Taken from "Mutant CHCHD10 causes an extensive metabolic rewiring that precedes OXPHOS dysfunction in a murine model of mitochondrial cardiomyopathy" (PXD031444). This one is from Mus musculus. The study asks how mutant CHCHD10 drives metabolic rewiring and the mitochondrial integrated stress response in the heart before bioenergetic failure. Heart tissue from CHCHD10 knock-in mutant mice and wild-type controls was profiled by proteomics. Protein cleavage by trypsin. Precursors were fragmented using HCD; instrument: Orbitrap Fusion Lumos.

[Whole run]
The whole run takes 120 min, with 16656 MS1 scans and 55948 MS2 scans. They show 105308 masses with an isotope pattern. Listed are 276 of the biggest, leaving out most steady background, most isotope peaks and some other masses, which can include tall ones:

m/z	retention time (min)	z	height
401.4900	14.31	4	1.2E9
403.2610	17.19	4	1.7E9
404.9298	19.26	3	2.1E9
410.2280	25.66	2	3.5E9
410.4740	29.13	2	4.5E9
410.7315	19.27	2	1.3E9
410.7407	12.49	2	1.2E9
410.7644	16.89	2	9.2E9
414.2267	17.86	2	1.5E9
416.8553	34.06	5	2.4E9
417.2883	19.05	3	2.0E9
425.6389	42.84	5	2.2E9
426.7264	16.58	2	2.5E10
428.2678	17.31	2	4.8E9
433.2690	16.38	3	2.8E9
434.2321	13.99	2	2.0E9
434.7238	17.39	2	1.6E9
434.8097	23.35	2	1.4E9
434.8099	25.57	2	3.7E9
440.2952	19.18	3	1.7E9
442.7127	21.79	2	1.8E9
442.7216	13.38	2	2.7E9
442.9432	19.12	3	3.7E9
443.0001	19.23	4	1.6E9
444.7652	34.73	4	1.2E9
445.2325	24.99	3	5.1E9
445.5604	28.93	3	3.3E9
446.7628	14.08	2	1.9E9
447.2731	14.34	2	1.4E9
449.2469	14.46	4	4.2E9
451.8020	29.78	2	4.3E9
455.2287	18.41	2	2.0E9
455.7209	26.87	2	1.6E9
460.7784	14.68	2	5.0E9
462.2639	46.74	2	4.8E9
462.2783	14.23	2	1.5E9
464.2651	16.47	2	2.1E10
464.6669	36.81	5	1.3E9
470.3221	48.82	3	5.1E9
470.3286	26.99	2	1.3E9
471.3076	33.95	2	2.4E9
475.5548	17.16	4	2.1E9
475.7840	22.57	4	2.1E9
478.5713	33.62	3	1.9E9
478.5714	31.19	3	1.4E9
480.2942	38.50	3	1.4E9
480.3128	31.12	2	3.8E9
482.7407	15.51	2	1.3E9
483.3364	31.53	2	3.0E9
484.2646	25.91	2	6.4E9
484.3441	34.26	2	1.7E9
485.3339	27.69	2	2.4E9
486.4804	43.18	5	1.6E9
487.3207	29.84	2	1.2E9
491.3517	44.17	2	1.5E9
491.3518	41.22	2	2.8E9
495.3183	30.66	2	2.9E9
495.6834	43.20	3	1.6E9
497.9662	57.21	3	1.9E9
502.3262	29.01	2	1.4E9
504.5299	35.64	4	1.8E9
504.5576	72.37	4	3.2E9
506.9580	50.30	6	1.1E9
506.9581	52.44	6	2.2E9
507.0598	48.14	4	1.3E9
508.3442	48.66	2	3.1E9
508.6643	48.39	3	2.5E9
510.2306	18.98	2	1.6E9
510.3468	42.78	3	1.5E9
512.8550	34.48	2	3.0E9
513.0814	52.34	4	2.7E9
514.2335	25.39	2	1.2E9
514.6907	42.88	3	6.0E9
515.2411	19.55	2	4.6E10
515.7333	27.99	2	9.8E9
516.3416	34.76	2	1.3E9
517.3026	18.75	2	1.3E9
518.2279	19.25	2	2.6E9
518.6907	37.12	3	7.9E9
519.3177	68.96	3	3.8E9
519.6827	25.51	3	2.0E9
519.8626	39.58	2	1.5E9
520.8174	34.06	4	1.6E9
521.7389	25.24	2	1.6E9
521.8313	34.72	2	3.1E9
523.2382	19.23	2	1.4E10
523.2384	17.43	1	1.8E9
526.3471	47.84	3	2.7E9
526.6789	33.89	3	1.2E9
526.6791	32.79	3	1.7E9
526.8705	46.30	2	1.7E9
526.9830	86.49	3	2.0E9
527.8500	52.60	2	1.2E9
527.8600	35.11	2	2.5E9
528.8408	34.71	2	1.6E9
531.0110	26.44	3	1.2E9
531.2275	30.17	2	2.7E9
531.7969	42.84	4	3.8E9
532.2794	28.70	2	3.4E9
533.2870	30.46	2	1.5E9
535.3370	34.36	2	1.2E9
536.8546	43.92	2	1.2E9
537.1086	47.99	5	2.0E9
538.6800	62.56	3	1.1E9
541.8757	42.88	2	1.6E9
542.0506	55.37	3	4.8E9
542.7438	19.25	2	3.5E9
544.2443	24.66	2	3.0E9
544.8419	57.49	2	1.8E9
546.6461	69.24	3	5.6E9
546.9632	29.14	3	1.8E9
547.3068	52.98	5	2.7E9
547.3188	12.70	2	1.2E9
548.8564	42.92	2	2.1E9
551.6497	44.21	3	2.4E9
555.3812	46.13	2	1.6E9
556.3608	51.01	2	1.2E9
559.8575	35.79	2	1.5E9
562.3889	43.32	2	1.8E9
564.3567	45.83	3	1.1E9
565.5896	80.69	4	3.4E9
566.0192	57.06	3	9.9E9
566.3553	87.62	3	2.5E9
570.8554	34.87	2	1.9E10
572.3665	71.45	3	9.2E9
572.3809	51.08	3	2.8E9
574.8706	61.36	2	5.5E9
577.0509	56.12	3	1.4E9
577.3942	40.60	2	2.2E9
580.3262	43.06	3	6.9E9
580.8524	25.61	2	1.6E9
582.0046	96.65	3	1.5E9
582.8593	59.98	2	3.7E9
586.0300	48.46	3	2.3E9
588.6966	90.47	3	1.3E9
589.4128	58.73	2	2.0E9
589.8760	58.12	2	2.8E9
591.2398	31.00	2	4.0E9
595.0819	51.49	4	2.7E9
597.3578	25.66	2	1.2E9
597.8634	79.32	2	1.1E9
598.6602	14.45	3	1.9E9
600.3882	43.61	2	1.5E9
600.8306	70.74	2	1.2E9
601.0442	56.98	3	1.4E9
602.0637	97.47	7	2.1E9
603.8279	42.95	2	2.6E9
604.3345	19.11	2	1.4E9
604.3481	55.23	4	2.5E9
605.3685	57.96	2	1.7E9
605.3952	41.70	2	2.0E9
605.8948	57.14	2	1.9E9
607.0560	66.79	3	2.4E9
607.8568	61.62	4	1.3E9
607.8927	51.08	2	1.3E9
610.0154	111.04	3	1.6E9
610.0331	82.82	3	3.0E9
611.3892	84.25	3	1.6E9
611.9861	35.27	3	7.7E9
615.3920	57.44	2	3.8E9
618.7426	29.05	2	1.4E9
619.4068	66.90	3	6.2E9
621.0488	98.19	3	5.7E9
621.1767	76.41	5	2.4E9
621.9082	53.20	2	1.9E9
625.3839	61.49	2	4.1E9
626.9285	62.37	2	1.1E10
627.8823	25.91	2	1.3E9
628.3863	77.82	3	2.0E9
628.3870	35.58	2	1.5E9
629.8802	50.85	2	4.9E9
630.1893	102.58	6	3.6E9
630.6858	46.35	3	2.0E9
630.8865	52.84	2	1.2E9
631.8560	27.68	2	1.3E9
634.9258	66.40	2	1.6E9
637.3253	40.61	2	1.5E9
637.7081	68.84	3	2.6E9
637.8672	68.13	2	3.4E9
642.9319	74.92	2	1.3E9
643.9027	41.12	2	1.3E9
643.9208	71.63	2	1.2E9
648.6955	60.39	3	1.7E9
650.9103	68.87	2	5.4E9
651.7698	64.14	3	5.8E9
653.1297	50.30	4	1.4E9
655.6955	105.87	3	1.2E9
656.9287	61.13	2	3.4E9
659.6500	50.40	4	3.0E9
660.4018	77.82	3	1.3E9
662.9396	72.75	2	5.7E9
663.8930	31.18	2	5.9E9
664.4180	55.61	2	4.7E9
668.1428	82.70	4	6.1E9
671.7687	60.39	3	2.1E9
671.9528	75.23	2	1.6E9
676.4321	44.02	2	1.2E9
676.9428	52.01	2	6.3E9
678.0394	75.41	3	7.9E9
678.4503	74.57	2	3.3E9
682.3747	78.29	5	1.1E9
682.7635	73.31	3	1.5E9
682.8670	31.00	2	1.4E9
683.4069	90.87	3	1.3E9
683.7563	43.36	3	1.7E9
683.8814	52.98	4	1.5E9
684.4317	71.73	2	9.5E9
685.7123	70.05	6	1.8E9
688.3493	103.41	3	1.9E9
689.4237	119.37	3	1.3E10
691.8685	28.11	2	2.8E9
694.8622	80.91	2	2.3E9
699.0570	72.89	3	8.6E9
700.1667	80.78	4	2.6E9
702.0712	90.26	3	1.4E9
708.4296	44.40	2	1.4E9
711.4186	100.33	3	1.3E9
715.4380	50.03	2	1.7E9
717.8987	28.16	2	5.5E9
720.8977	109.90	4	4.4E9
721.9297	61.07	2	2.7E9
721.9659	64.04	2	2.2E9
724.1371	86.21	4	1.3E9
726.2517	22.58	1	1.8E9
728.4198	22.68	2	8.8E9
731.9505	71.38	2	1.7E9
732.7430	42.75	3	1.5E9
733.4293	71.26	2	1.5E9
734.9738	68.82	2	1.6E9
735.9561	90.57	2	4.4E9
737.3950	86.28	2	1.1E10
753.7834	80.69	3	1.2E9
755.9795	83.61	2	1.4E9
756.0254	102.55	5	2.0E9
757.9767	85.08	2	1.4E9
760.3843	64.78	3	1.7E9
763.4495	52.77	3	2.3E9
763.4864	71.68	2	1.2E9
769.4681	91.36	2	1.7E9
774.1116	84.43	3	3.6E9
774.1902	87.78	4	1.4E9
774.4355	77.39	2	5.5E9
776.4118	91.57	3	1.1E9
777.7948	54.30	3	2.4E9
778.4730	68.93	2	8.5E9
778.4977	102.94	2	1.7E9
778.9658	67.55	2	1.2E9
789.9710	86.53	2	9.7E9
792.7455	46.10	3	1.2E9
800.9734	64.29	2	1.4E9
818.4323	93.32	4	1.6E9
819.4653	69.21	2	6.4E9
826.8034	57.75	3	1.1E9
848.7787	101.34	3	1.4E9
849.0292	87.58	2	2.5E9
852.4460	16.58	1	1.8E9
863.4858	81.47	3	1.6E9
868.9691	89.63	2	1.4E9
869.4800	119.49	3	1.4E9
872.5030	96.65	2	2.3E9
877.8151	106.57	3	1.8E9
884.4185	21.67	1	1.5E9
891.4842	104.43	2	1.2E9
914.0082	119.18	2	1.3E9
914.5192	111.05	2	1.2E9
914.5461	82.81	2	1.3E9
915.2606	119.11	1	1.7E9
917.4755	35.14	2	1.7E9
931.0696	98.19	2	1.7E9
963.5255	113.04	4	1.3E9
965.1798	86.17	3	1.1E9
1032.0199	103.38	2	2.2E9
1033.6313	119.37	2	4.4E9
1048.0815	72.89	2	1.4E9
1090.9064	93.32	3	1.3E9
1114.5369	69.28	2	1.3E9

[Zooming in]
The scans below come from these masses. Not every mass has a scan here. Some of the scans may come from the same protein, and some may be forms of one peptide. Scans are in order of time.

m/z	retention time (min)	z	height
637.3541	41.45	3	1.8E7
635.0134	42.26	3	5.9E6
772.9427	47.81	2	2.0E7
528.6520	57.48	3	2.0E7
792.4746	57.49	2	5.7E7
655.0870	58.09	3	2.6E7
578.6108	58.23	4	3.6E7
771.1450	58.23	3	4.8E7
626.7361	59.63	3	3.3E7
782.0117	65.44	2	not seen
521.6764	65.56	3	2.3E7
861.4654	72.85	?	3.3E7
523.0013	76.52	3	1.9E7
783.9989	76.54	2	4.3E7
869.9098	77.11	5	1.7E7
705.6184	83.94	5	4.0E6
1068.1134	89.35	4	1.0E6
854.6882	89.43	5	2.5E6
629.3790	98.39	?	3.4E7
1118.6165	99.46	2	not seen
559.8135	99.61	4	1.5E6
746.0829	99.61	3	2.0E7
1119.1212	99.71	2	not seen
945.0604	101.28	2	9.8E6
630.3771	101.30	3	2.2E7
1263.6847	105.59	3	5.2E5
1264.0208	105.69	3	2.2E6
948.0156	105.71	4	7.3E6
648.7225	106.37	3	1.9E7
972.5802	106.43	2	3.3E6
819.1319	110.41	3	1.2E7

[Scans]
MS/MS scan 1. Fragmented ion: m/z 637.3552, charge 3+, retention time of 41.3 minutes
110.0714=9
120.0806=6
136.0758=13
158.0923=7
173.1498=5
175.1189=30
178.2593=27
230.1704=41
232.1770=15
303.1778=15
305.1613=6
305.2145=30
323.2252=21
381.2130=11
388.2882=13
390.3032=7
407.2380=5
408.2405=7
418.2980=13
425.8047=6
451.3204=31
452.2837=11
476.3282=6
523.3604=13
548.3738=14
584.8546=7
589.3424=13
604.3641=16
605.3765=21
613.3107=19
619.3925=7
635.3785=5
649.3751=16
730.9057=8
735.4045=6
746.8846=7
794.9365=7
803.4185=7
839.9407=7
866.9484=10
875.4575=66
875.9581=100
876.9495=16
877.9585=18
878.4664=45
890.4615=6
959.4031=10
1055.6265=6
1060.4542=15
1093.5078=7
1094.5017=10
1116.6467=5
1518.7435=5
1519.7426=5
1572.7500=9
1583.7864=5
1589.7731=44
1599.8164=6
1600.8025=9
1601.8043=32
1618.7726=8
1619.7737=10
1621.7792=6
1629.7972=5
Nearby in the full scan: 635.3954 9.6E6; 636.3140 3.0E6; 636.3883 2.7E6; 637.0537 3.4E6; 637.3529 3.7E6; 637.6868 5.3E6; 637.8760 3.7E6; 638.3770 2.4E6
Assignments: y1 175.1189, tag ion 305.2145, y4 613.3107, b6^2 649.3751, y8 1060.4542, imm. Y 136.0758, b1 418.2980, y7 959.4031, b7^2 730.9057, a1 390.3032, b8^2 794.9365, y9^2 746.8846, y1-NH3 158.0923, b5^2 584.8546, b2^2 425.8047, imm. F 120.0806, b3^2 476.3282, y2-NH3 305.1613
Possible sequences:
1) [+304.2071]-LK[+304.2071]TGC[+57.0215]EYQFR 99%
Source protein: Titin (Ttn, A2ASS6)

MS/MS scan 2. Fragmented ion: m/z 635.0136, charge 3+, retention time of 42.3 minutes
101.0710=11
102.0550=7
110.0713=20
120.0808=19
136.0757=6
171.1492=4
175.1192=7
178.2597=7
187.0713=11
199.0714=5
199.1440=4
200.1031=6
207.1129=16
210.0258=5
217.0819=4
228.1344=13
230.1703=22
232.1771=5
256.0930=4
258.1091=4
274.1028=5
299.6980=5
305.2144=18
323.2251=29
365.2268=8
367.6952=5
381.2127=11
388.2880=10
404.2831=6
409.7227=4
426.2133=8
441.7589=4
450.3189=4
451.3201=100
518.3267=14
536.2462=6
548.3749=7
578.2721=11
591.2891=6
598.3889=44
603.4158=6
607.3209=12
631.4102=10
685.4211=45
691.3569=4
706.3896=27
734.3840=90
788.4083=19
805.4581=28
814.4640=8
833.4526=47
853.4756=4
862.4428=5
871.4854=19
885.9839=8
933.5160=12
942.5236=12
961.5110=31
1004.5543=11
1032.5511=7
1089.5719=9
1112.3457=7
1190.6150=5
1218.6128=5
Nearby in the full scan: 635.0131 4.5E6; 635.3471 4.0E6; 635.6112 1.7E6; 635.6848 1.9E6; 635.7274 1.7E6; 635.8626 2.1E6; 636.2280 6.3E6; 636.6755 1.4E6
Assignments: y1 451.3201, b6 734.3840, b7 833.4526, y3 685.4211, y2 598.3889, b8 961.5110, a7 805.4581, a6 706.3896, imm. F 120.0808, y5 871.4854, tag ion 305.2144, internal VQ 228.1344, a8 933.5160, y6 942.5236, a9 1004.5543, internal GE 187.0713, imm. Q 101.0710, b10 1089.5719, y4 814.4640, imm. E 102.0550, b9 1032.5511, imm. Y 136.0757, b4 536.2462, internal QA 200.1031, a11 1190.6150, internal DT-H2O 199.0714, b6^2 367.6952, internal GES 274.1028, y2^2 299.6980, b11 1218.6128, internal DT 217.0819, internal VV-CO 171.1492, y5-H2O 853.4756, internal VV 199.1440, internal AGE 258.1091, internal GES-H2O 256.0930
Possible sequences:
1) YRDTVVVQAGESFK[+304.2071] 99%
Source protein: Titin (Ttn, A2ASS6)

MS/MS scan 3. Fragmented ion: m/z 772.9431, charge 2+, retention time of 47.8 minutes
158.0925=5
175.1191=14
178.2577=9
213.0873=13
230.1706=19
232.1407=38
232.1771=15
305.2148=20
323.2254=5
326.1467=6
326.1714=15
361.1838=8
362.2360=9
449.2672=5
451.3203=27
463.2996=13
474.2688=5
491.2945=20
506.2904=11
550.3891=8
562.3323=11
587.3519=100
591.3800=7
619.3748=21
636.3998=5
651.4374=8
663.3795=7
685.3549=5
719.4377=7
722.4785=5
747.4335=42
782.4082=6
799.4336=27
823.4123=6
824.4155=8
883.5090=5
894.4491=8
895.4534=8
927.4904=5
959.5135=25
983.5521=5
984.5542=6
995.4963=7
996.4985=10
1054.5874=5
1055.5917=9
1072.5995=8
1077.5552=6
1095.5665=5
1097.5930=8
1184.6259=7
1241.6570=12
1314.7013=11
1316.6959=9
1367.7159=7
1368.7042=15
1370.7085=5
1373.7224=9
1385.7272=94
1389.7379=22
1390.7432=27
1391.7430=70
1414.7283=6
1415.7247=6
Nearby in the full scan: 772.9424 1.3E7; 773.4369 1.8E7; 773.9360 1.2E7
Assignments: y1 451.3203, tag ion 305.2148, b1 491.2945, a1 463.2996, b2 562.3323, y2 550.3891, b5 iso1 895.4534, b5 894.4491, y3 651.4374, b3 663.3795, b6 995.4963, b4 823.4123, y7 1054.5874, y4 722.4785, y6 983.5521
Possible sequences:
1) [+304.2071]-WATC[+57.0215]ATVK[+304.2071] 90%
Source protein: Titin (Ttn, A2ASS6)
Probable second peptide in the scan: [+304.2071]-GSGLQPDLIEGR, 2+, precursor 773.44. Ions: y1 175.1191, y2 232.1407, y3 361.1838, b2 449.2672, y4 474.2688, b3 506.2904, y5 587.3519, b4 619.3748, b5 747.4335, y7 799.4336, y8 927.4904, b7 959.5135, b8 1072.5995, y10 1097.5930, y11 1184.6259

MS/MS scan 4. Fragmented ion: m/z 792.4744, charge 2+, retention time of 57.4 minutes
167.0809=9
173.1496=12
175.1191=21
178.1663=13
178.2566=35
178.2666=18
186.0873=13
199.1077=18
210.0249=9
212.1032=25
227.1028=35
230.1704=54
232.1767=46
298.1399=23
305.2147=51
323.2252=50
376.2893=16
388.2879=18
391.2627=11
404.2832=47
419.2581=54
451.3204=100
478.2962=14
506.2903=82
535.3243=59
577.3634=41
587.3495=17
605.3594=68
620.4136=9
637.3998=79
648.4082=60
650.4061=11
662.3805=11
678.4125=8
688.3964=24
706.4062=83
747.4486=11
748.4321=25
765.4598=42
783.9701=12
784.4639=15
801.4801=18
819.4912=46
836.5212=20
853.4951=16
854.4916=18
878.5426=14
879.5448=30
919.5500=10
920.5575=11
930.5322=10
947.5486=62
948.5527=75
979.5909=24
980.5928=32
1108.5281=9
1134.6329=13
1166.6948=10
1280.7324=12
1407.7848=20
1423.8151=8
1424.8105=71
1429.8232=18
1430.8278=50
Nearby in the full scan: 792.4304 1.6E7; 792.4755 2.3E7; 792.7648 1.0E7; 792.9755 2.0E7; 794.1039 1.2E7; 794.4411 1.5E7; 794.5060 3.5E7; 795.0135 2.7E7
Assignments: y1 451.3204, b4 706.4062, b2 506.2903, y2 637.3998, b3 605.3594, b6 947.5486, b1 419.2581, tag ion 305.2147, b5 819.4912, y3 765.4598, a3 577.3634, y3-NH3 748.4321, y5 979.5909, b4-H2O 688.3964, b5-H2O 801.4801, b3-H2O 587.3495, y4 878.5426, a2 478.2962, a6 iso1 920.5575, y3-H2O 747.4486, a1 391.2627, a6 919.5500, a4 678.4125
Possible sequences:
1) [+304.2071]-NSVTLQWK[+304.2071] 99%
Source protein: Titin (Ttn, A2ASS6)

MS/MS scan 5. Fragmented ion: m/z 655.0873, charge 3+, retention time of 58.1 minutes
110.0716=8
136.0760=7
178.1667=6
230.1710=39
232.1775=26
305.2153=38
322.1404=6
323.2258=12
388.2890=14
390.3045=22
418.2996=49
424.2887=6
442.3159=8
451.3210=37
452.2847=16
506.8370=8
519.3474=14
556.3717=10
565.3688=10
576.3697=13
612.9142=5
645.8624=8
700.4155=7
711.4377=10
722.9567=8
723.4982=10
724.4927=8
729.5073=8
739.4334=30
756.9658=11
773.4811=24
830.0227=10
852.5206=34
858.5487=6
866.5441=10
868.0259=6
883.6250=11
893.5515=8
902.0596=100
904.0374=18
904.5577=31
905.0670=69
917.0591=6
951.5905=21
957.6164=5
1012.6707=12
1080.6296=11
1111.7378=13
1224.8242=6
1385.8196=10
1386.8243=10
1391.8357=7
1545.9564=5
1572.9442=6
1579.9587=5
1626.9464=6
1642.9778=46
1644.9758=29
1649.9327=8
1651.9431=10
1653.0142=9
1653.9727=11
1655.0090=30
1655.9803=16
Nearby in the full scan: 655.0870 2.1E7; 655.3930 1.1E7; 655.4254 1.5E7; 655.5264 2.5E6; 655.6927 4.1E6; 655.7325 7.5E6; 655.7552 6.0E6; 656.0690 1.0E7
Assignments: b1 418.2996, tag ion 305.2153, y1 451.3210, b5 852.5206, b4 739.4334, y8^2 773.4811, a1 390.3045, b6 951.5905, b2 519.3474, b3 576.3697, y4 1111.7378, y3 1012.6707, b7 1080.6296, y2 883.6250, b8^2 756.9658, y4^2 556.3717, a4 711.4377, y7^2 722.9567, y3^2 506.8370, y2^2 442.3159, imm. Y 136.0760, internal TGY 322.1404, y5 1224.8242, y5^2 612.9142, y8 1545.9564
Possible sequences:
1) [+304.2071]-ITGYIVEK[+304.2071]K[+304.2071] 99%
Source protein: Titin (Ttn, A2ASS6)

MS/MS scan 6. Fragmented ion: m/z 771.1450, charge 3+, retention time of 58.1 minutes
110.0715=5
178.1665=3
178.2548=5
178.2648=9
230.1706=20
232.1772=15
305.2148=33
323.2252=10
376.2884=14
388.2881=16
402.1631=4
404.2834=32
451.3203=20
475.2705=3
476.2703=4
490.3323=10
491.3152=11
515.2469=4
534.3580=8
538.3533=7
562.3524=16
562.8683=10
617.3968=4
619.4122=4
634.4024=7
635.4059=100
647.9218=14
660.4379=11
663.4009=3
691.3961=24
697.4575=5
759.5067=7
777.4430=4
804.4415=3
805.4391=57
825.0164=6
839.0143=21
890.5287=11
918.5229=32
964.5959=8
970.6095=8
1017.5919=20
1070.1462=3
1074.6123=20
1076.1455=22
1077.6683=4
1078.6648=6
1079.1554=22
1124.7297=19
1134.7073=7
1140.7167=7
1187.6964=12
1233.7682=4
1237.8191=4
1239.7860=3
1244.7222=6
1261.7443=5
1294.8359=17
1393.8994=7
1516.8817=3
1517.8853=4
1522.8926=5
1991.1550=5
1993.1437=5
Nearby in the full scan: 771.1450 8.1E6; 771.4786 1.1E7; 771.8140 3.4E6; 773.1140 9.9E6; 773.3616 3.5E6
Assignments: y3 635.4059, b5 805.4391, tag ion 305.2148, b1 404.2834, b6 918.5229, b4 691.3961, b11^2 839.0143, b7 1017.5919, y1 451.3203, b8 1074.6123, y5 1124.7297, y7 1294.8359, b3 562.3524, y7^2 647.9218, a1 376.2884, b9 1187.6964, b2 491.3152, a6 890.5287, internal GIGK[+304.2071] 660.4379, y5^2 562.8683, internal GK[+304.2071] 490.3323, y4^2 534.3580, y8 1393.8994, y2 538.3533, b10 1244.7222, y8^2 697.4575, internal SAEN 402.1631, y6^2 619.4122, a5 777.4430, y3-H2O 617.3968, y6 1237.8191, a4 663.4009
Possible sequences:
1) [+304.2071]-VSAENIVGIGK[+304.2071]PSK[+304.2071] 99%
Source protein: Titin (Ttn, A2ASS6)

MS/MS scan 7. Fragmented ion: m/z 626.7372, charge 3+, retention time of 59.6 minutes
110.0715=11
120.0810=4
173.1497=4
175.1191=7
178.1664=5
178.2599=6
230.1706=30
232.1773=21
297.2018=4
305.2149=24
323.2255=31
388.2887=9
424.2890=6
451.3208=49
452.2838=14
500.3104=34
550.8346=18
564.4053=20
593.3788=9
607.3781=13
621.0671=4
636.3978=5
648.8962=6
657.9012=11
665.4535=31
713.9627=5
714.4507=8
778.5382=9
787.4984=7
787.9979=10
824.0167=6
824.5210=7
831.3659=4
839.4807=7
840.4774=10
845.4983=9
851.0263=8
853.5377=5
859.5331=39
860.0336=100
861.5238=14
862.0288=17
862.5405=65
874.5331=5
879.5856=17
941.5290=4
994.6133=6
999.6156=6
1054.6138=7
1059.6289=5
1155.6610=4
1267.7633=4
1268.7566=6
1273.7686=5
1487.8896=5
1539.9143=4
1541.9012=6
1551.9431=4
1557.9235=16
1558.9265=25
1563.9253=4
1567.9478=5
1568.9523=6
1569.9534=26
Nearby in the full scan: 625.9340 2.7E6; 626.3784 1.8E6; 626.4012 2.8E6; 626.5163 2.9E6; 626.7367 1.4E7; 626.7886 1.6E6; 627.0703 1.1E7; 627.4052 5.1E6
Assignments: y1 451.3208, b3^2 500.3104, y3 665.4535, tag ion 305.2149, y2 564.4053, b4^2 550.8346, y5 879.5856, b1 452.2838, b5^2 607.3781, b6^2 657.9012, y4 778.5382, y6 994.6133, b6-H2O^2 648.8962, b3 999.6156, a1 424.2890, y7^2 713.9627, imm. F 120.0810
Possible sequences:
1) [+304.2071]-FK[+304.2071]DTITLK[+304.2071] 99%
Source protein: Titin (Ttn, A2ASS6)

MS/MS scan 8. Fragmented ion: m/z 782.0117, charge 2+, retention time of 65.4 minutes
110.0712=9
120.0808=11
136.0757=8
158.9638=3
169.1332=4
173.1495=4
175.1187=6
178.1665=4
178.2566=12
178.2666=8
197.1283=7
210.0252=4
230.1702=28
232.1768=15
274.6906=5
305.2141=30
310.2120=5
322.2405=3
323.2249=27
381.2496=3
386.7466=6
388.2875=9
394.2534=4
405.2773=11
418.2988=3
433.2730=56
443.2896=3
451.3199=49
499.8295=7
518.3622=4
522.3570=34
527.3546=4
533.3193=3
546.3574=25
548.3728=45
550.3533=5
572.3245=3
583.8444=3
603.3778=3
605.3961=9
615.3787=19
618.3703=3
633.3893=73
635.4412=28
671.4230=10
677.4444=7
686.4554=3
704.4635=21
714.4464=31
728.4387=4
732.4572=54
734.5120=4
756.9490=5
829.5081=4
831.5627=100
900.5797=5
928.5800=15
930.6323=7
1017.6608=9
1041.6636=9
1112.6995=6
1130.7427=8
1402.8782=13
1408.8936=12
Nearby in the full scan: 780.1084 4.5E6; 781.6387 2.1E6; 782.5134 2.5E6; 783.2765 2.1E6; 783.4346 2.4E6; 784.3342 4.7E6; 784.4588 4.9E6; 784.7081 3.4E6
Assignments: y5 831.5627, b3 633.3893, b1 433.2730, b4 732.4572, y1 451.3199, y2 522.3570, b4-H2O 714.4464, tag ion 305.2141, y3 635.4412, b2 546.3574, a4 704.4635, b3-H2O 615.3787, b6 928.5800, a1 405.2773, a3 605.3961, b7 1041.6636, y7 1017.6608, y8 1130.7427, y6 930.6323, internal VP 197.1283, b8 1112.6995, internal PVI 310.2120, a6 900.5797, b5 829.5081, a2 518.3622, y4 734.5120, internal VP-CO 169.1332, internal PVIA 381.2496
Possible sequences:
1) [+304.2071]-QLSVPVIAK[+304.2071] 99%
Source protein: Titin (Ttn, A2ASS6)

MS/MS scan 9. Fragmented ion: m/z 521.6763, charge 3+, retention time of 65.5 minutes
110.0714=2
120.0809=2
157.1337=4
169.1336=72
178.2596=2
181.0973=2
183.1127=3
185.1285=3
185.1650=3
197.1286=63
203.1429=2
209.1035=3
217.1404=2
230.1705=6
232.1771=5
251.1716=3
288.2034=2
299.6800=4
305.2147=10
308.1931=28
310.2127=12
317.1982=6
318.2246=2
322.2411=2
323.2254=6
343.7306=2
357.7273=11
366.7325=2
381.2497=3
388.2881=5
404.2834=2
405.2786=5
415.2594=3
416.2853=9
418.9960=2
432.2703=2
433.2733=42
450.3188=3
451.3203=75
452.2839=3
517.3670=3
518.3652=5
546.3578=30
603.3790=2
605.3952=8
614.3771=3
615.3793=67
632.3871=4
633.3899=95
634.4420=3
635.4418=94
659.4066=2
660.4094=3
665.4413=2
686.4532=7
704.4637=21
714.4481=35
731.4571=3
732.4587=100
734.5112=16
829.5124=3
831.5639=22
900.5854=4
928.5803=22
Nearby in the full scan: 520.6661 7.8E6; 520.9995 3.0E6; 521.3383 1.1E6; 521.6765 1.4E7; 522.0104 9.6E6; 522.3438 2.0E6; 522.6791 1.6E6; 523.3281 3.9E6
The same neutral mass as scan 8, at another charge and at about the same time. Shared peaks include scan 8's b3, b4, b5, b6, y1, y3, y4 and y5.
Assignments: b4 732.4587, b3 633.3899, y3 635.4418, y1 451.3203, internal VP-CO 169.1336, b3-H2O 615.3793, internal VP 197.1286, b1 433.2733, b4-H2O 714.4481, b2 546.3578, b6 928.5803, y5 831.5639, a4 704.4637, y4 734.5112, internal PVI 310.2127, tag ion 305.2147, y5^2 416.2853, a3 605.3952, a2 518.3652, a1 405.2786, internal IA-CO 157.1337, a6 900.5854, b5 829.5124, internal IA 185.1285, internal PVIA 381.2497, y3^2 318.2246
Possible sequences:
1) [+304.2071]-QLSVPVIAK[+304.2071] 99%
Source protein: Titin (Ttn, A2ASS6)

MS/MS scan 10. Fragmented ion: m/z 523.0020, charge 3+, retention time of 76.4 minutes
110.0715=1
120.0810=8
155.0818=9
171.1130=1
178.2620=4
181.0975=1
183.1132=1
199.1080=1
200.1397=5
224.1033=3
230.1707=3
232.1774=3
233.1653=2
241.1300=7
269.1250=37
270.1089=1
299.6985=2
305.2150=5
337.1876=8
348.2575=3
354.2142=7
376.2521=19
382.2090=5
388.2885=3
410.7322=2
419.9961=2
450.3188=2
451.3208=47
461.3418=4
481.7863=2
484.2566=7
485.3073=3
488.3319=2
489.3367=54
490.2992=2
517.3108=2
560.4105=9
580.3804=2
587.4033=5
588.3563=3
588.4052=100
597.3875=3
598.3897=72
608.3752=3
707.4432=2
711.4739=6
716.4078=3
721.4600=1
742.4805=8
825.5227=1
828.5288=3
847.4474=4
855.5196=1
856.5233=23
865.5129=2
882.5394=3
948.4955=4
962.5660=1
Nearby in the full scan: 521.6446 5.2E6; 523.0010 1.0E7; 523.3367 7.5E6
Assignments: b3 588.4052, y2 598.3897, b2 489.3367, y1 451.3208, internal PGN 269.1250, b6 856.5233, b1 376.2521, a3 560.4105, internal PG 155.0818, b5 742.4805, imm. F 120.0810, y3 711.4739, tag ion 305.2150, internal PGNI 382.2090, a2 461.3418, y5 882.5394, a6 828.5288, a1 348.2575, y6-NH3^2 481.7863, y6^2 490.2992, y2^2 299.6985, y5-NH3 865.5129, y2-H2O 580.3804, y4 825.5227, y6-NH3 962.5660
Possible sequences:
1) [+304.2071]-ALVPGNIFK[+304.2071] 99%
Source protein: Titin (Ttn, A2ASS6)

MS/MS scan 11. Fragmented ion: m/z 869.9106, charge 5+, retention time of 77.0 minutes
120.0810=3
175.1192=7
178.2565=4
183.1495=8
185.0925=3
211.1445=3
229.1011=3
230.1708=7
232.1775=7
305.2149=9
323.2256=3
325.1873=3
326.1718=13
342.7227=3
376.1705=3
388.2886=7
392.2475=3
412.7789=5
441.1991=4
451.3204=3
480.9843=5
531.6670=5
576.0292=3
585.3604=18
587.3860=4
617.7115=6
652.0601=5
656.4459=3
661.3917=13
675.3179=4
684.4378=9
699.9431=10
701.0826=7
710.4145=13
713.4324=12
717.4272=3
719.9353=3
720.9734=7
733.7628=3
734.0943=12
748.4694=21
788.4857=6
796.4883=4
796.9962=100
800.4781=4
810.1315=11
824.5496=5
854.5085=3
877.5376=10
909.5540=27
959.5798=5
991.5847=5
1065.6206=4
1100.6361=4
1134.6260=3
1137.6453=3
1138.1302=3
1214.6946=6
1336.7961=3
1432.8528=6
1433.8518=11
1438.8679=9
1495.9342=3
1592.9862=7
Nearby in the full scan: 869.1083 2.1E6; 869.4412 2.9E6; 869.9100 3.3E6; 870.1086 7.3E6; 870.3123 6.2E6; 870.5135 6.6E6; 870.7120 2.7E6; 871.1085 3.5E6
Assignments: y12^2 796.9962, y8 909.5540, y11^2 748.4694, b8^3 585.3604, b11^3 710.4145, internal LDP 326.1718, b10^3 661.3917, y6 713.4324, b12^3 734.0943, b14^3 810.1315, b8^2 877.5376, y10^2 699.9431, tag ion 305.2149, internal PPGK[+304.2071] 684.4378, internal PI-CO 183.1495, y12 1592.9862, b5^2 720.9734, y1 175.1192, y12-NH3^2 788.4857, b14^2 1214.6946, b9^3 617.7115, b2^2 412.7789, b2 824.5496, b10^2 991.5847, y12^3 531.6670, b5^3 480.9843, y15^2 959.5798, internal PGK[+304.2071] 587.3860, b12^2 1100.6361, internal PMFALD 675.3179, internal DPID 441.1991, internal PMF 376.1705, y11 1495.9342, y13^2 854.5085, internal PI 211.1445, imm. F 120.0810, internal PM 229.1011, b1 392.2475, internal PLN 325.1873, internal PS 185.0925
Possible sequences:
1) [+304.2071]-SK[+304.2071]PSK[+304.2071]PSEPMFALDPIDPPGK[+304.2071]PVPLNITR 99%
Source protein: Titin (Ttn, A2ASS6)

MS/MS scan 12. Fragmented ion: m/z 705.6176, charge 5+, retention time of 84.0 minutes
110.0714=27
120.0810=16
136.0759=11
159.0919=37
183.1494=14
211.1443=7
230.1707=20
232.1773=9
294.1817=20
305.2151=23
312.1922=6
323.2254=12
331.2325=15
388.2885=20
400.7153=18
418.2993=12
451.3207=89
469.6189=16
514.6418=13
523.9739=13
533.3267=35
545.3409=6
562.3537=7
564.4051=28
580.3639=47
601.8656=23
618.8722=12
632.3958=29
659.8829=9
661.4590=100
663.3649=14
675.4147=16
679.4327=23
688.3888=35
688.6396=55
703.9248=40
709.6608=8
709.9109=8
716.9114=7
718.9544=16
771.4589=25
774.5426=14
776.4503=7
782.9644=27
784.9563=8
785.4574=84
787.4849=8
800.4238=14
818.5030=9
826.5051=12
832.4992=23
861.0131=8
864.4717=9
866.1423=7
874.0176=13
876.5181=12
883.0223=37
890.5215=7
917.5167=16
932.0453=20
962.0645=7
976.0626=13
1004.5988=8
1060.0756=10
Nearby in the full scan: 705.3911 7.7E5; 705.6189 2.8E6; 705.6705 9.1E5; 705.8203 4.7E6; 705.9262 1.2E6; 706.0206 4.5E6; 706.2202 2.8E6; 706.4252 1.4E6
Assignments: y3 661.4590, y1 451.3207, imm. W 159.0919, b14^2 883.0223, b2 533.3267, b3 632.3958, y2 564.4051, imm. H 110.0714, b12^2 782.9644, b8^2 601.8656, b13^2 832.4992, tag ion 305.2151, imm. F 120.0810, b19^3 917.5167, y7^2 718.9544, y3^2 331.2325, y4 774.5426, internal IP-CO 183.1494, internal HK[+304.2071]DD 800.4238, internal K[+304.2071]DD 663.3649, b15^2 976.0626, b14-H2O^2 874.0176, b5 876.5181, b1 418.2993, y8^2 787.4849, y6 1004.5988, internal K[+304.2071]DDI 776.4503, internal IP 211.1443
Possible sequences:
1) [+304.2071]-IDVPFIGRPPPAVTWHK[+304.2071]DDIPLK[+304.2071] 99%
Source protein: Titin (Ttn, A2ASS6)

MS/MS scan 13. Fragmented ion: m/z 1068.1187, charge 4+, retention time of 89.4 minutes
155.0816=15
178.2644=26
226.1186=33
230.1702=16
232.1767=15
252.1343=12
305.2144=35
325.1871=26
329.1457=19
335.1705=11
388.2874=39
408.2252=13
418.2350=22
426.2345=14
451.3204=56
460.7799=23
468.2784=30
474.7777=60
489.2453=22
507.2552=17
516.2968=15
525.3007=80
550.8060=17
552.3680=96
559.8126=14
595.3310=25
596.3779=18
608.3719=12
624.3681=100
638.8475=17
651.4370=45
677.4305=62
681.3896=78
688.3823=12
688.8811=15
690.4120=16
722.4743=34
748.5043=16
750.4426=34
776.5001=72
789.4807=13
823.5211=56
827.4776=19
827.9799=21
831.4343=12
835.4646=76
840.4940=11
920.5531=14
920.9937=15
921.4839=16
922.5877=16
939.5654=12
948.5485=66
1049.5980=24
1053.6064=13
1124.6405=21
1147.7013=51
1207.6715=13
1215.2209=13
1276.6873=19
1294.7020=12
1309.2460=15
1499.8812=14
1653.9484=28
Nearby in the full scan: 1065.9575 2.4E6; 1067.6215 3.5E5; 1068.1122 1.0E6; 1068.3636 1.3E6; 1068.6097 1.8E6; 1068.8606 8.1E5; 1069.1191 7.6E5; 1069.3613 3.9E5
Assignments: b3 624.3681, y2 552.3680, b2 525.3007, b4 681.3896, b6 835.4646, internal PFK[+304.2071]V 776.5001, b7 948.5485, internal PFK[+304.2071] 677.4305, y1 451.3204, y5 823.5211, y8 1147.7013, y3 651.4370, tag ion 305.2144, y4 722.4743, y12^2 750.4426, internal PQ 226.1186, b1 468.2784, y14 1653.9484, internal PQV 325.1871, b8 1049.5980, y14^2 iso1 827.9799, y14^2 827.4776, b11-H2O 1276.6873, a3 596.3779, internal PGPPGT 507.2552, y6 922.5877, internal GP 155.0816, y12 1499.8812, internal TPQV 426.2345, a7 920.5531, y18^2 1215.2209, b10 1207.6715, b11 1294.7020, internal PGP 252.1343, internal YPFK[+304.2071] 840.4940
Possible sequences:
1) [+304.2071]-YGVGPGITSASVVANYPFK[+304.2071]VPGPPGTPQVTAVTK[+304.2071] 90%
Source protein: Titin (Ttn, A2ASS6)

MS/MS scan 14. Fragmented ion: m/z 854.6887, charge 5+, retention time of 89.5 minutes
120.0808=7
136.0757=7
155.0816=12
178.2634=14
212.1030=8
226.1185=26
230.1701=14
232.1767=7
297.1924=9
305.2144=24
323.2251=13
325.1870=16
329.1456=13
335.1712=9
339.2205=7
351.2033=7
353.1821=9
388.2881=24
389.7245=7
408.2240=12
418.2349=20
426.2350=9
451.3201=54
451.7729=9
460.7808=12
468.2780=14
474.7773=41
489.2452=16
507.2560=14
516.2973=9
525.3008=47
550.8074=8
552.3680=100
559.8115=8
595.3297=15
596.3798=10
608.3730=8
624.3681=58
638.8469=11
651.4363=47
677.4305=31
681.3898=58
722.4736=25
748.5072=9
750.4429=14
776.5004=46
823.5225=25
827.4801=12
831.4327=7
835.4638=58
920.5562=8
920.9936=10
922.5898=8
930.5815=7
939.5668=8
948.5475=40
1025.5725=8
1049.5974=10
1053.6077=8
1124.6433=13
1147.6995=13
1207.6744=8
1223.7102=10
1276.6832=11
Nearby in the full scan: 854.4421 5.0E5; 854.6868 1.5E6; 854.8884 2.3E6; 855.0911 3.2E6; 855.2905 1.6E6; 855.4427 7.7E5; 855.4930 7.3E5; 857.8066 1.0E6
The same neutral mass as scan 13, in a different charge state and at about the same time. Recurring here: that scan's y2, y3, y4, y5, y6, y8, y12^2 and y14^2.
Assignments: y2 552.3680, b6 835.4638, b3 624.3681, b4 681.3898, y1 451.3201, y3 651.4363, b2 525.3008, internal PFK[+304.2071]V 776.5004, b7 948.5475, internal PFK[+304.2071] 677.4305, internal PQ 226.1185, y5 823.5225, y4 722.4736, tag ion 305.2144, internal PQV 325.1870, y12^2 750.4429, internal PGPPGT 507.2560, b1 468.2780, y8 1147.6995, internal GP 155.0816, y14^2 827.4801, b11-H2O 1276.6832, b8 1049.5974, internal TPQV 426.2350, internal PPGT 353.1821, b10 1207.6744, a7 920.5562, y6 922.5898, internal GPG 212.1030, imm. F 120.0808, imm. Y 136.0757, internal VPGP 351.2033
Possible sequences:
1) [+304.2071]-YGVGPGITSASVVANYPFK[+304.2071]VPGPPGTPQVTAVTK[+304.2071] 99%
Source protein: Titin (Ttn, A2ASS6)

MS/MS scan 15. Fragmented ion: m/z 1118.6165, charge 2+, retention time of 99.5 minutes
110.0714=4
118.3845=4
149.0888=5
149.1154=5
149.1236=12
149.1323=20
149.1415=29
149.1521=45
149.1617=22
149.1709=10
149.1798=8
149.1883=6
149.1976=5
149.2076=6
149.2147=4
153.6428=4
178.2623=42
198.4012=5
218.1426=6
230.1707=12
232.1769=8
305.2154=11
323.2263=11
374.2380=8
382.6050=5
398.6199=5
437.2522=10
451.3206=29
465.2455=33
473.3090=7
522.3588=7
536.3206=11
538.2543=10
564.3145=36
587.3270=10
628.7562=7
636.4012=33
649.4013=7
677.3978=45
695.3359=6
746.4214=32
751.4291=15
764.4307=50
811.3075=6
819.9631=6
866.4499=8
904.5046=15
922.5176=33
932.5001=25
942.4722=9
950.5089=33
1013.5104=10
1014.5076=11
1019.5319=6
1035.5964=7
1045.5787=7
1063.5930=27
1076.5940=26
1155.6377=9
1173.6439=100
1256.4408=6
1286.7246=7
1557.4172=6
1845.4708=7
Assignments: y9 1173.6439, b4 764.4307, b3 677.3978, b2 564.3145, y4 636.4012, b5 950.5089, b1 465.2455, a5 922.5176, b4-H2O 746.4214, y1 451.3206, b6 1063.5930, y8 1076.5940, b5-H2O 932.5001, y5 751.4291, tag ion 305.2154, a2 536.3206, internal PPLDD 538.2543, a1 437.2522, y9^2 587.3270, y9-H2O 1155.6377, y6 866.4499, b6-H2O 1045.5787, a3 649.4013, a6 1035.5964, y2 522.3588, y10 1286.7246
Possible sequences:
1) [+304.2071]-C[+57.0215]VLSWLPPLDDGGAK[+304.2071] 99%
Source protein: Titin (Ttn, A2ASS6)

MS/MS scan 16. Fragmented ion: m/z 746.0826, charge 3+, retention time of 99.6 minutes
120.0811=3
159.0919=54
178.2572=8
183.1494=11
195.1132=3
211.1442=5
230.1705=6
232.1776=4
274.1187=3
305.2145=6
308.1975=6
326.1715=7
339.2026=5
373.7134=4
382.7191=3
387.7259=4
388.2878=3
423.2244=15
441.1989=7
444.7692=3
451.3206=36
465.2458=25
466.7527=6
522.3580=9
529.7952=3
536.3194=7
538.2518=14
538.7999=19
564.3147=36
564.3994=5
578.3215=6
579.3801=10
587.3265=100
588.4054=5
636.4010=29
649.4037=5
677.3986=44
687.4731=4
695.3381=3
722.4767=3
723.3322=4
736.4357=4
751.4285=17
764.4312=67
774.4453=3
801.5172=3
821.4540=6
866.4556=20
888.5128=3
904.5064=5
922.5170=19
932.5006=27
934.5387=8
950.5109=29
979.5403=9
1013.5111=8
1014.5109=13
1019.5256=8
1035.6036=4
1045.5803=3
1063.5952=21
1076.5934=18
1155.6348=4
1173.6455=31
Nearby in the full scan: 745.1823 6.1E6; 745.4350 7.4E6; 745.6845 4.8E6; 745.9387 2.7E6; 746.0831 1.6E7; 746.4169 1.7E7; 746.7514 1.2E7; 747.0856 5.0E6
Same neutral mass as scan 15, at another charge and at about the same time. Recurring here: scan 15's y1, y2, y4, y5, y6, y8, y9 and y9^2.
Assignments: y9^2 587.3265, b4 764.4312, imm. W 159.0919, b3 677.3986, b2 564.3147, y1 451.3206, y9 1173.6455, b5 950.5109, y4 636.4010, b5-H2O 932.5006, b1 465.2458, b6 1063.5952, y6 866.4556, y8^2 538.7999, a5 922.5170, y8 1076.5934, y5 751.4285, internal PPLD 423.2244, internal PPLDD 538.2518, internal LP-CO 183.1494, y3 579.3801, y2 522.3580, y7 979.5403, a2 536.3194, internal PLD 326.1715, internal PLDD 441.1989, tag ion 305.2145, internal LPP 308.1975, y9-H2O^2 578.3215, a3 649.4037, internal LP 211.1442, a4 736.4357, y9-H2O 1155.6348, a6 1035.6036, internal PP 195.1132, b6-H2O 1045.5803, internal SW 274.1187, y8-H2O^2 529.7952
Possible sequences:
1) [+304.2071]-C[+57.0215]VLSWLPPLDDGGAK[+304.2071] 99%
Source protein: Titin (Ttn, A2ASS6)

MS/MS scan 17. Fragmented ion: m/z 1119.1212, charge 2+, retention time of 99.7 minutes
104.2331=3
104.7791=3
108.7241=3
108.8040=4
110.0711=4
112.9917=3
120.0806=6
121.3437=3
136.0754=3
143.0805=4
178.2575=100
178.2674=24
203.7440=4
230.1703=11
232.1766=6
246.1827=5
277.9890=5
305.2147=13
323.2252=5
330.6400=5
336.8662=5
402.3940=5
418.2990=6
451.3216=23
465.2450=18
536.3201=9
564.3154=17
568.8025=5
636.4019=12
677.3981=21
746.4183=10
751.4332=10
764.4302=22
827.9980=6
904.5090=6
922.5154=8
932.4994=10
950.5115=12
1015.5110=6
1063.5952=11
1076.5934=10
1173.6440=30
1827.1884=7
Assignments: y9 1173.6440, y1 451.3216, b4 764.4302, b3 677.3981, b1 465.2450, b2 564.3154, tag ion 305.2147, y4 636.4019, b5 950.5115, b6 1063.5952, y5 751.4332, b4-H2O 746.4183, y8 1076.5934, b5-H2O 932.4994, a2 536.3201, a5 922.5154
Possible sequences:
1) [+304.2071]-C[+57.0215]VLSWLPPLDDGGAK[+304.2071] as its M+1 isotope 99%
Source protein: Titin (Ttn, A2ASS6)

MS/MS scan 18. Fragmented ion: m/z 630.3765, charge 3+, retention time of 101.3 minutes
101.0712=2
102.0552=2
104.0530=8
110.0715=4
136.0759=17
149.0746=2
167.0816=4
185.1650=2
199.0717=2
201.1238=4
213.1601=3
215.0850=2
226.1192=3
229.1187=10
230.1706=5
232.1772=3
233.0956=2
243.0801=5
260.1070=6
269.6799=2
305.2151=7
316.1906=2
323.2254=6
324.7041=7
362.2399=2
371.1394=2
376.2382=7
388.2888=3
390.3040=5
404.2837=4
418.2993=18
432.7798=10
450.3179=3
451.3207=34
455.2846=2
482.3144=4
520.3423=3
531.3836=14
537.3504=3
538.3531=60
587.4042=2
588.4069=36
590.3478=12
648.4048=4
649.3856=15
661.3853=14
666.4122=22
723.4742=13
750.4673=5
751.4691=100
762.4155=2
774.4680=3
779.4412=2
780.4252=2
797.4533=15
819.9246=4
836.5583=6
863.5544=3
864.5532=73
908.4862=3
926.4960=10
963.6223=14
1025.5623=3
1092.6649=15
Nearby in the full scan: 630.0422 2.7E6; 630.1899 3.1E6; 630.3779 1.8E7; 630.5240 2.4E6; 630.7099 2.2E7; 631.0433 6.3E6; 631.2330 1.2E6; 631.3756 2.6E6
Assignments: b4 751.4691, b5 864.5532, y2 538.3531, b3 588.4069, y1 451.3207, y3 666.4122, b1 418.2993, imm. Y 136.0759, y4 797.4533, b7 1092.6649, y3-NH3 649.3856, b6 963.6223, b2 531.3836, a4 723.4742, internal VE 229.1187, y5 926.4960, imm. M 104.0530, y3-H2O^2 324.7041, tag ion 305.2151, a5 836.5583, internal MQ 260.1070, a1 390.3040, y3-H2O 648.4048, internal VE-CO 201.1238, y6 1025.5623, y5-H2O 908.4862, internal IV 213.1601, y2-H2O 520.3423, imm. E 102.0552, y2^2 269.6799, imm. Q 101.0712, internal IV-CO 185.1650, y4-H2O 779.4412, y4-NH3 780.4252
Possible sequences:
1) [+304.2071]-ILGYIVEMQSK[+304.2071] 99%
Source protein: Titin (Ttn, A2ASS6)

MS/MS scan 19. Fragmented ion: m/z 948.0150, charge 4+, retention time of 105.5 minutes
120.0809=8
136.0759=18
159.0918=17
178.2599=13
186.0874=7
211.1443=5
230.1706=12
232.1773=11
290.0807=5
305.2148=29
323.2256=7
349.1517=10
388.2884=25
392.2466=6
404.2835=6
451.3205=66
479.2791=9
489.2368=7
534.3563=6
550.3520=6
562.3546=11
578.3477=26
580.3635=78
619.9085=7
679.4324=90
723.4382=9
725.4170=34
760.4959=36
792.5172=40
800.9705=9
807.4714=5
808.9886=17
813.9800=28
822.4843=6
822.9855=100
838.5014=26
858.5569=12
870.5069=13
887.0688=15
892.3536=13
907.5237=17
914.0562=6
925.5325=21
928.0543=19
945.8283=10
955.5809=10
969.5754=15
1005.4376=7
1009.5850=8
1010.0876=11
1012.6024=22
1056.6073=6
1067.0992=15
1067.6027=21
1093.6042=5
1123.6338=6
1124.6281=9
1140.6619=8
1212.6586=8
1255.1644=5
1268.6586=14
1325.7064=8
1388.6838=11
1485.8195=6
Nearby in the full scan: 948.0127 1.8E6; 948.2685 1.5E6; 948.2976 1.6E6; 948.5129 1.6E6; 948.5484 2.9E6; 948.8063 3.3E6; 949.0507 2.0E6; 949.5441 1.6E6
Assignments: b9^2 822.9855, y3 679.4324, y2 580.3635, y1 451.3205, y4 792.5172, b4 725.4170, tag ion 305.2148, b9-H2O^2 813.9800, b3 578.3477, b5 838.5014, y6 1012.6024, b13^2 iso1 1067.6027, b6 925.5325, b11^2 928.0543, imm. Y 136.0759, imm. W 159.0918, b6-H2O 907.5237, b13^2 1067.0992, b17^2 1268.6586, b12^2 iso1 1010.0876, y2-H2O 562.3546, y5 955.5809, internal QGY 349.1517, b2 479.2791, b8 1212.6586, b12^2 1009.5850, y7 1140.6619, imm. F 120.0809, internal PIYD 489.2368, internal QG 186.0874, y7-NH3 1123.6338, b1 392.2466, internal TK[+304.2071] 534.3563, a3 550.3520, internal C[+57.0215]E 290.0807, b7-H2O 1093.6042, internal PI 211.1443, internal SWTK[+304.2071] 807.4714
Possible sequences:
1) [+304.2071]-SSVFLSWTK[+304.2071]PIYDGGC[+57.0215]EIQGYIVEK[+304.2071] 99%
Source protein: Titin (Ttn, A2ASS6)

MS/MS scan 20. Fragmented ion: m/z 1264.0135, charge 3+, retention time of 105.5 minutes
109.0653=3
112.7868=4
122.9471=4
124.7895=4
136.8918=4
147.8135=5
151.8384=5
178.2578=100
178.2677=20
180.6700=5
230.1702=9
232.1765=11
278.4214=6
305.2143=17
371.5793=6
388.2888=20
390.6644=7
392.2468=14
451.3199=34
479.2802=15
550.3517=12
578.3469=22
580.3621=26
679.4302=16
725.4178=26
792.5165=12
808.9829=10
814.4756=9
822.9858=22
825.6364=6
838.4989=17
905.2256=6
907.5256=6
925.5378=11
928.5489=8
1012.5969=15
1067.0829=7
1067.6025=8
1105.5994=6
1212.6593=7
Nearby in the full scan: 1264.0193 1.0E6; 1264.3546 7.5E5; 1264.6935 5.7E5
Against scan 19, the neutral mass is about 0.99 Da heavier. The peaks in common include scan 19's b6, b8, b9^2, y1, y2, y3, y4 and y6.
Assignments: y1 451.3199, b4 725.4178, y2 580.3621, b9^2 822.9858, b3 578.3469, tag ion 305.2143, b5 838.4989, y3 679.4302, y6 1012.5969, b2 479.2802, b1 392.2468, y4 792.5165, a3 550.3517, b6 925.5378, b9-NH3^2 814.4756, b8 1212.6593, b6-H2O 907.5256
Possible sequences:
1) [+304.2071]-SSVFLSWTK[+304.2071]PIYDGGC[+57.0215]EIQ[+0.9840]GYIVEK[+304.2071] 60%
2) [+304.2071]-SSVFLSWTK[+304.2071]PIYDGGC[+57.0215]EIQGYIVEK[+304.2071] as its M+1 isotope 30%
Source protein: Titin (Ttn, A2ASS6)

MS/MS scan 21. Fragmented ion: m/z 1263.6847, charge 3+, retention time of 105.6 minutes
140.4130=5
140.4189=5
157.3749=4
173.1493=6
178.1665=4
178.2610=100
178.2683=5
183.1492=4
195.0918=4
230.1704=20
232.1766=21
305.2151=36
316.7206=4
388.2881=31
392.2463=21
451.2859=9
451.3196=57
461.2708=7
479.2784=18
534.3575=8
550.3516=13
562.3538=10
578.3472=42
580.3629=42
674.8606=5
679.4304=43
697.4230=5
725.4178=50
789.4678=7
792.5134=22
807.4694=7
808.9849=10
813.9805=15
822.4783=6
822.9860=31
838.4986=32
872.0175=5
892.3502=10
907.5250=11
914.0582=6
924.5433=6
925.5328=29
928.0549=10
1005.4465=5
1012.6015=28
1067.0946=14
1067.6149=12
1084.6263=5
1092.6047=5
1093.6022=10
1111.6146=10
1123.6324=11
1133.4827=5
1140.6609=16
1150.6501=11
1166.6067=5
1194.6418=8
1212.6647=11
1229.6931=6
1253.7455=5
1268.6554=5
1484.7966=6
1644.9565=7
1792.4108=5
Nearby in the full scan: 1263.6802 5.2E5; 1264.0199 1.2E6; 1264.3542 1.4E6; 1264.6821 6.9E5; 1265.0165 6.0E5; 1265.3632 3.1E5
The same neutral mass as scan 19, in a different charge state and at about the same time. Recurring here: scan 19's b13^2, b17^2, y1, y2, y3, y4, y6 and y7.
Assignments: y1 451.3196, b4 725.4178, y3 679.4304, y2 580.3629, b3 578.3472, tag ion 305.2151, b5 838.4986, b9^2 822.9860, b6 925.5328, y6 1012.6015, y4 792.5134, b1 392.2463, b2 479.2784, y7 1140.6609, b9-H2O^2 813.9805, b13^2 1067.0946, a3 550.3516, b8 1212.6647, b6-H2O 907.5250, y7-NH3 1123.6324, b7-H2O 1093.6022, y2-H2O 562.3538, b7 1111.6146, b11^2 928.0549, a2 451.2859, b8-H2O 1194.6418, internal TK[+304.2071] 534.3575, b2-H2O 461.2708, internal SWTK[+304.2071] 807.4694, b9 1644.9565, a4 697.4230, b17^2 1268.6554, y8 1253.7455
Possible sequences:
1) [+304.2071]-SSVFLSWTK[+304.2071]PIYDGGC[+57.0215]EIQGYIVEK[+304.2071] 99%
Source protein: Titin (Ttn, A2ASS6)

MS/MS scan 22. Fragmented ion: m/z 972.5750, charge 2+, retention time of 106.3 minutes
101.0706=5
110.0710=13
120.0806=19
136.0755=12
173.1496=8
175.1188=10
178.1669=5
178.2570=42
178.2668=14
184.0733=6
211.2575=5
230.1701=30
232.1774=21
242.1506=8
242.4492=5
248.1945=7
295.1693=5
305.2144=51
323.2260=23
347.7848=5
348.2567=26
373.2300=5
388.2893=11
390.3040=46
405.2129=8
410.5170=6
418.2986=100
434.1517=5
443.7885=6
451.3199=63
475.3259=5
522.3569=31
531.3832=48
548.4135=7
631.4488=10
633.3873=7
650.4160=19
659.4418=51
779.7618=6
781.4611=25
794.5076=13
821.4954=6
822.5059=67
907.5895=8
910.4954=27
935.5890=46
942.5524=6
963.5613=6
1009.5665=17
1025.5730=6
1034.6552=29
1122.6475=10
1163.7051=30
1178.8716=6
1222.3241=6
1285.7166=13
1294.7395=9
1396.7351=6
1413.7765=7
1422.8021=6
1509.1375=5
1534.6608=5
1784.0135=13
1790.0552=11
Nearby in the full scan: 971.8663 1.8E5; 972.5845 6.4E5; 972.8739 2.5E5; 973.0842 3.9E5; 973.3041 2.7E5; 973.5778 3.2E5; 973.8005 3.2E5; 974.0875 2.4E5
Assignments: b1 418.2986, b4 822.5059, y1 451.3199, b3 659.4418, tag ion 305.2144, b2 531.3832, b5 935.5890, a1 390.3040, y2 522.3569, b7 1163.7051, b6 1034.6552, y5 910.4954, y4 781.4611, y3 650.4160, y6 1009.5665, y8 1285.7166, a4 794.5076, imm. Y 136.0755, y7 1122.6475, a3 631.4488, b8 1294.7395, internal IQ 242.1506, a5 907.5895, internal IQY 405.2129, y9 1413.7765, y3-NH3 633.3873, b9 1422.8021, y9-NH3 1396.7351, imm. Q 101.0706
Possible sequences:
1) [+304.2071]-IIQYIVEMQAK[+304.2071] 99%
Source protein: Titin (Ttn, A2ASS6)

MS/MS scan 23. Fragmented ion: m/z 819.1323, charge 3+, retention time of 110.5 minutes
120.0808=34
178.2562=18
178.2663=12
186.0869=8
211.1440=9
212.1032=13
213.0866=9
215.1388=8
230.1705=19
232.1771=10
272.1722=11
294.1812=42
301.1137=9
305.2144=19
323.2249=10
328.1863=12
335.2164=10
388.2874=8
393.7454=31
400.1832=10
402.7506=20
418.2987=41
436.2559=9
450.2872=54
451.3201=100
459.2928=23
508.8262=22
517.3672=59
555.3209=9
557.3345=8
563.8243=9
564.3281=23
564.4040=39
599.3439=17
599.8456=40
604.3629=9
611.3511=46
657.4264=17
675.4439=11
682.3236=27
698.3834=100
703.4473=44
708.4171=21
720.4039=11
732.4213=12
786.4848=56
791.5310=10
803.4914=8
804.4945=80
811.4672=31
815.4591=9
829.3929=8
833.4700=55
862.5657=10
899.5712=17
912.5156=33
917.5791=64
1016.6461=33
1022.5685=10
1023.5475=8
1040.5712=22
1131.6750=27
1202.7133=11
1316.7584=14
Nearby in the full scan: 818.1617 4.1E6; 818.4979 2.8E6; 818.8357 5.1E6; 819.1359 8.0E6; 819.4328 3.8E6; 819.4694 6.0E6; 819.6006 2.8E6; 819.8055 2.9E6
Assignments: y1 451.3201, y3 698.3834, b4 804.4945, b5 917.5791, b2 517.3672, b4-H2O 786.4848, y2 611.3511, b3 703.4473, b1 418.2987, y5 912.5156, b6 1016.6461, y4 811.4672, b7 1131.6750, y6 1040.5712, tag ion 305.2144, b5-H2O 899.5712, b9 1316.7584, internal LVD 328.1863, b8 1202.7133, internal VDAN 400.1832, y6-H2O 1022.5685, internal DAN 301.1137, internal AN 186.0869, internal TL 215.1388, y6-NH3 1023.5475
Possible sequences:
1) [+304.2071]-LVWTLVDANVQTLSC[+57.0215]K[+304.2071] 99%
Source protein: Titin (Ttn, A2ASS6)

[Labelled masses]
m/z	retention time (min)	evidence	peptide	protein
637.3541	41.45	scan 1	[+304.2071]-LK[+304.2071]TGC[+57.0215]EYQFR	Ttn
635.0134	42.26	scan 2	YRDTVVVQAGESFK[+304.2071]	Ttn
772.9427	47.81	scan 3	[+304.2071]-WATC[+57.0215]ATVK[+304.2071]	Ttn
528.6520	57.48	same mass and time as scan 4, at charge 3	[+304.2071]-NSVTLQWK[+304.2071]	Ttn
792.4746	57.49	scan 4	[+304.2071]-NSVTLQWK[+304.2071]	Ttn
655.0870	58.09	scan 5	[+304.2071]-ITGYIVEK[+304.2071]K[+304.2071]	Ttn
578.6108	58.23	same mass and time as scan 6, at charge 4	[+304.2071]-VSAENIVGIGK[+304.2071]PSK[+304.2071]	Ttn
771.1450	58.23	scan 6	[+304.2071]-VSAENIVGIGK[+304.2071]PSK[+304.2071]	Ttn
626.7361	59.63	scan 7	[+304.2071]-FK[+304.2071]DTITLK[+304.2071]	Ttn
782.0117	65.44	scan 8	[+304.2071]-QLSVPVIAK[+304.2071]	Ttn
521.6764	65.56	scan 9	[+304.2071]-QLSVPVIAK[+304.2071]	Ttn
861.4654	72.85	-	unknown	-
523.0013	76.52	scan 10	[+304.2071]-ALVPGNIFK[+304.2071]	Ttn
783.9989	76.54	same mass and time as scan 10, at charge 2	[+304.2071]-ALVPGNIFK[+304.2071]	Ttn
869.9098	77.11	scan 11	[+304.2071]-SK[+304.2071]PSK[+304.2071]PSEPMFALDPIDPPGK[+304.2071]PVPLNITR	Ttn
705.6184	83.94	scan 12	[+304.2071]-IDVPFIGRPPPAVTWHK[+304.2071]DDIPLK[+304.2071]	Ttn
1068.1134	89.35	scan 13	[+304.2071]-YGVGPGITSASVVANYPFK[+304.2071]VPGPPGTPQVTAVTK[+304.2071]	Ttn
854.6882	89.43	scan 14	[+304.2071]-YGVGPGITSASVVANYPFK[+304.2071]VPGPPGTPQVTAVTK[+304.2071]	Ttn
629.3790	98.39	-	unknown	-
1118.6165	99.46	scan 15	[+304.2071]-C[+57.0215]VLSWLPPLDDGGAK[+304.2071]	Ttn
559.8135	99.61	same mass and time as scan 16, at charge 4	[+304.2071]-C[+57.0215]VLSWLPPLDDGGAK[+304.2071]	Ttn
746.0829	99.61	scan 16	[+304.2071]-C[+57.0215]VLSWLPPLDDGGAK[+304.2071]	Ttn
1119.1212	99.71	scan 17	[+304.2071]-C[+57.0215]VLSWLPPLDDGGAK[+304.2071] as its M+1 isotope	Ttn
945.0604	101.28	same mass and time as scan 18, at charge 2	[+304.2071]-ILGYIVEMQSK[+304.2071]	Ttn
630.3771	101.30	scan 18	[+304.2071]-ILGYIVEMQSK[+304.2071]	Ttn
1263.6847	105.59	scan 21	[+304.2071]-SSVFLSWTK[+304.2071]PIYDGGC[+57.0215]EIQGYIVEK[+304.2071]	Ttn
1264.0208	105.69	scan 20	[+304.2071]-SSVFLSWTK[+304.2071]PIYDGGC[+57.0215]EIQ[+0.9840]GYIVEK[+304.2071] (uncertain)	Ttn
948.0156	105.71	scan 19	[+304.2071]-SSVFLSWTK[+304.2071]PIYDGGC[+57.0215]EIQGYIVEK[+304.2071]	Ttn
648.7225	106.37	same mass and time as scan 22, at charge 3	[+304.2071]-IIQYIVEMQAK[+304.2071]	Ttn
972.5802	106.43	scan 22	[+304.2071]-IIQYIVEMQAK[+304.2071]	Ttn
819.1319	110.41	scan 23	[+304.2071]-LVWTLVDANVQTLSC[+57.0215]K[+304.2071]	Ttn

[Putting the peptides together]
- Scans 1, 2, 3, 4, 5, 6, 7, 8, 9, 10, 11, 12, 13, 14, 15, 16, 17, 18, 19, 20, 21, 22 and 23: 17 peptides of Titin (Ttn, A2ASS6). These scans cover residues 23028-23061, 23100-23108, 23131-23159, 23256-23263, 23361-23375, 23869-23879, 23884-23891, 23923-23931, 23956-23978, 24094-24103, 24204-24217, 24242-24249, 24259-24267, 24338-24351, 24471-24486, 24641-24665 and 24951-24961 of its 35213 residues.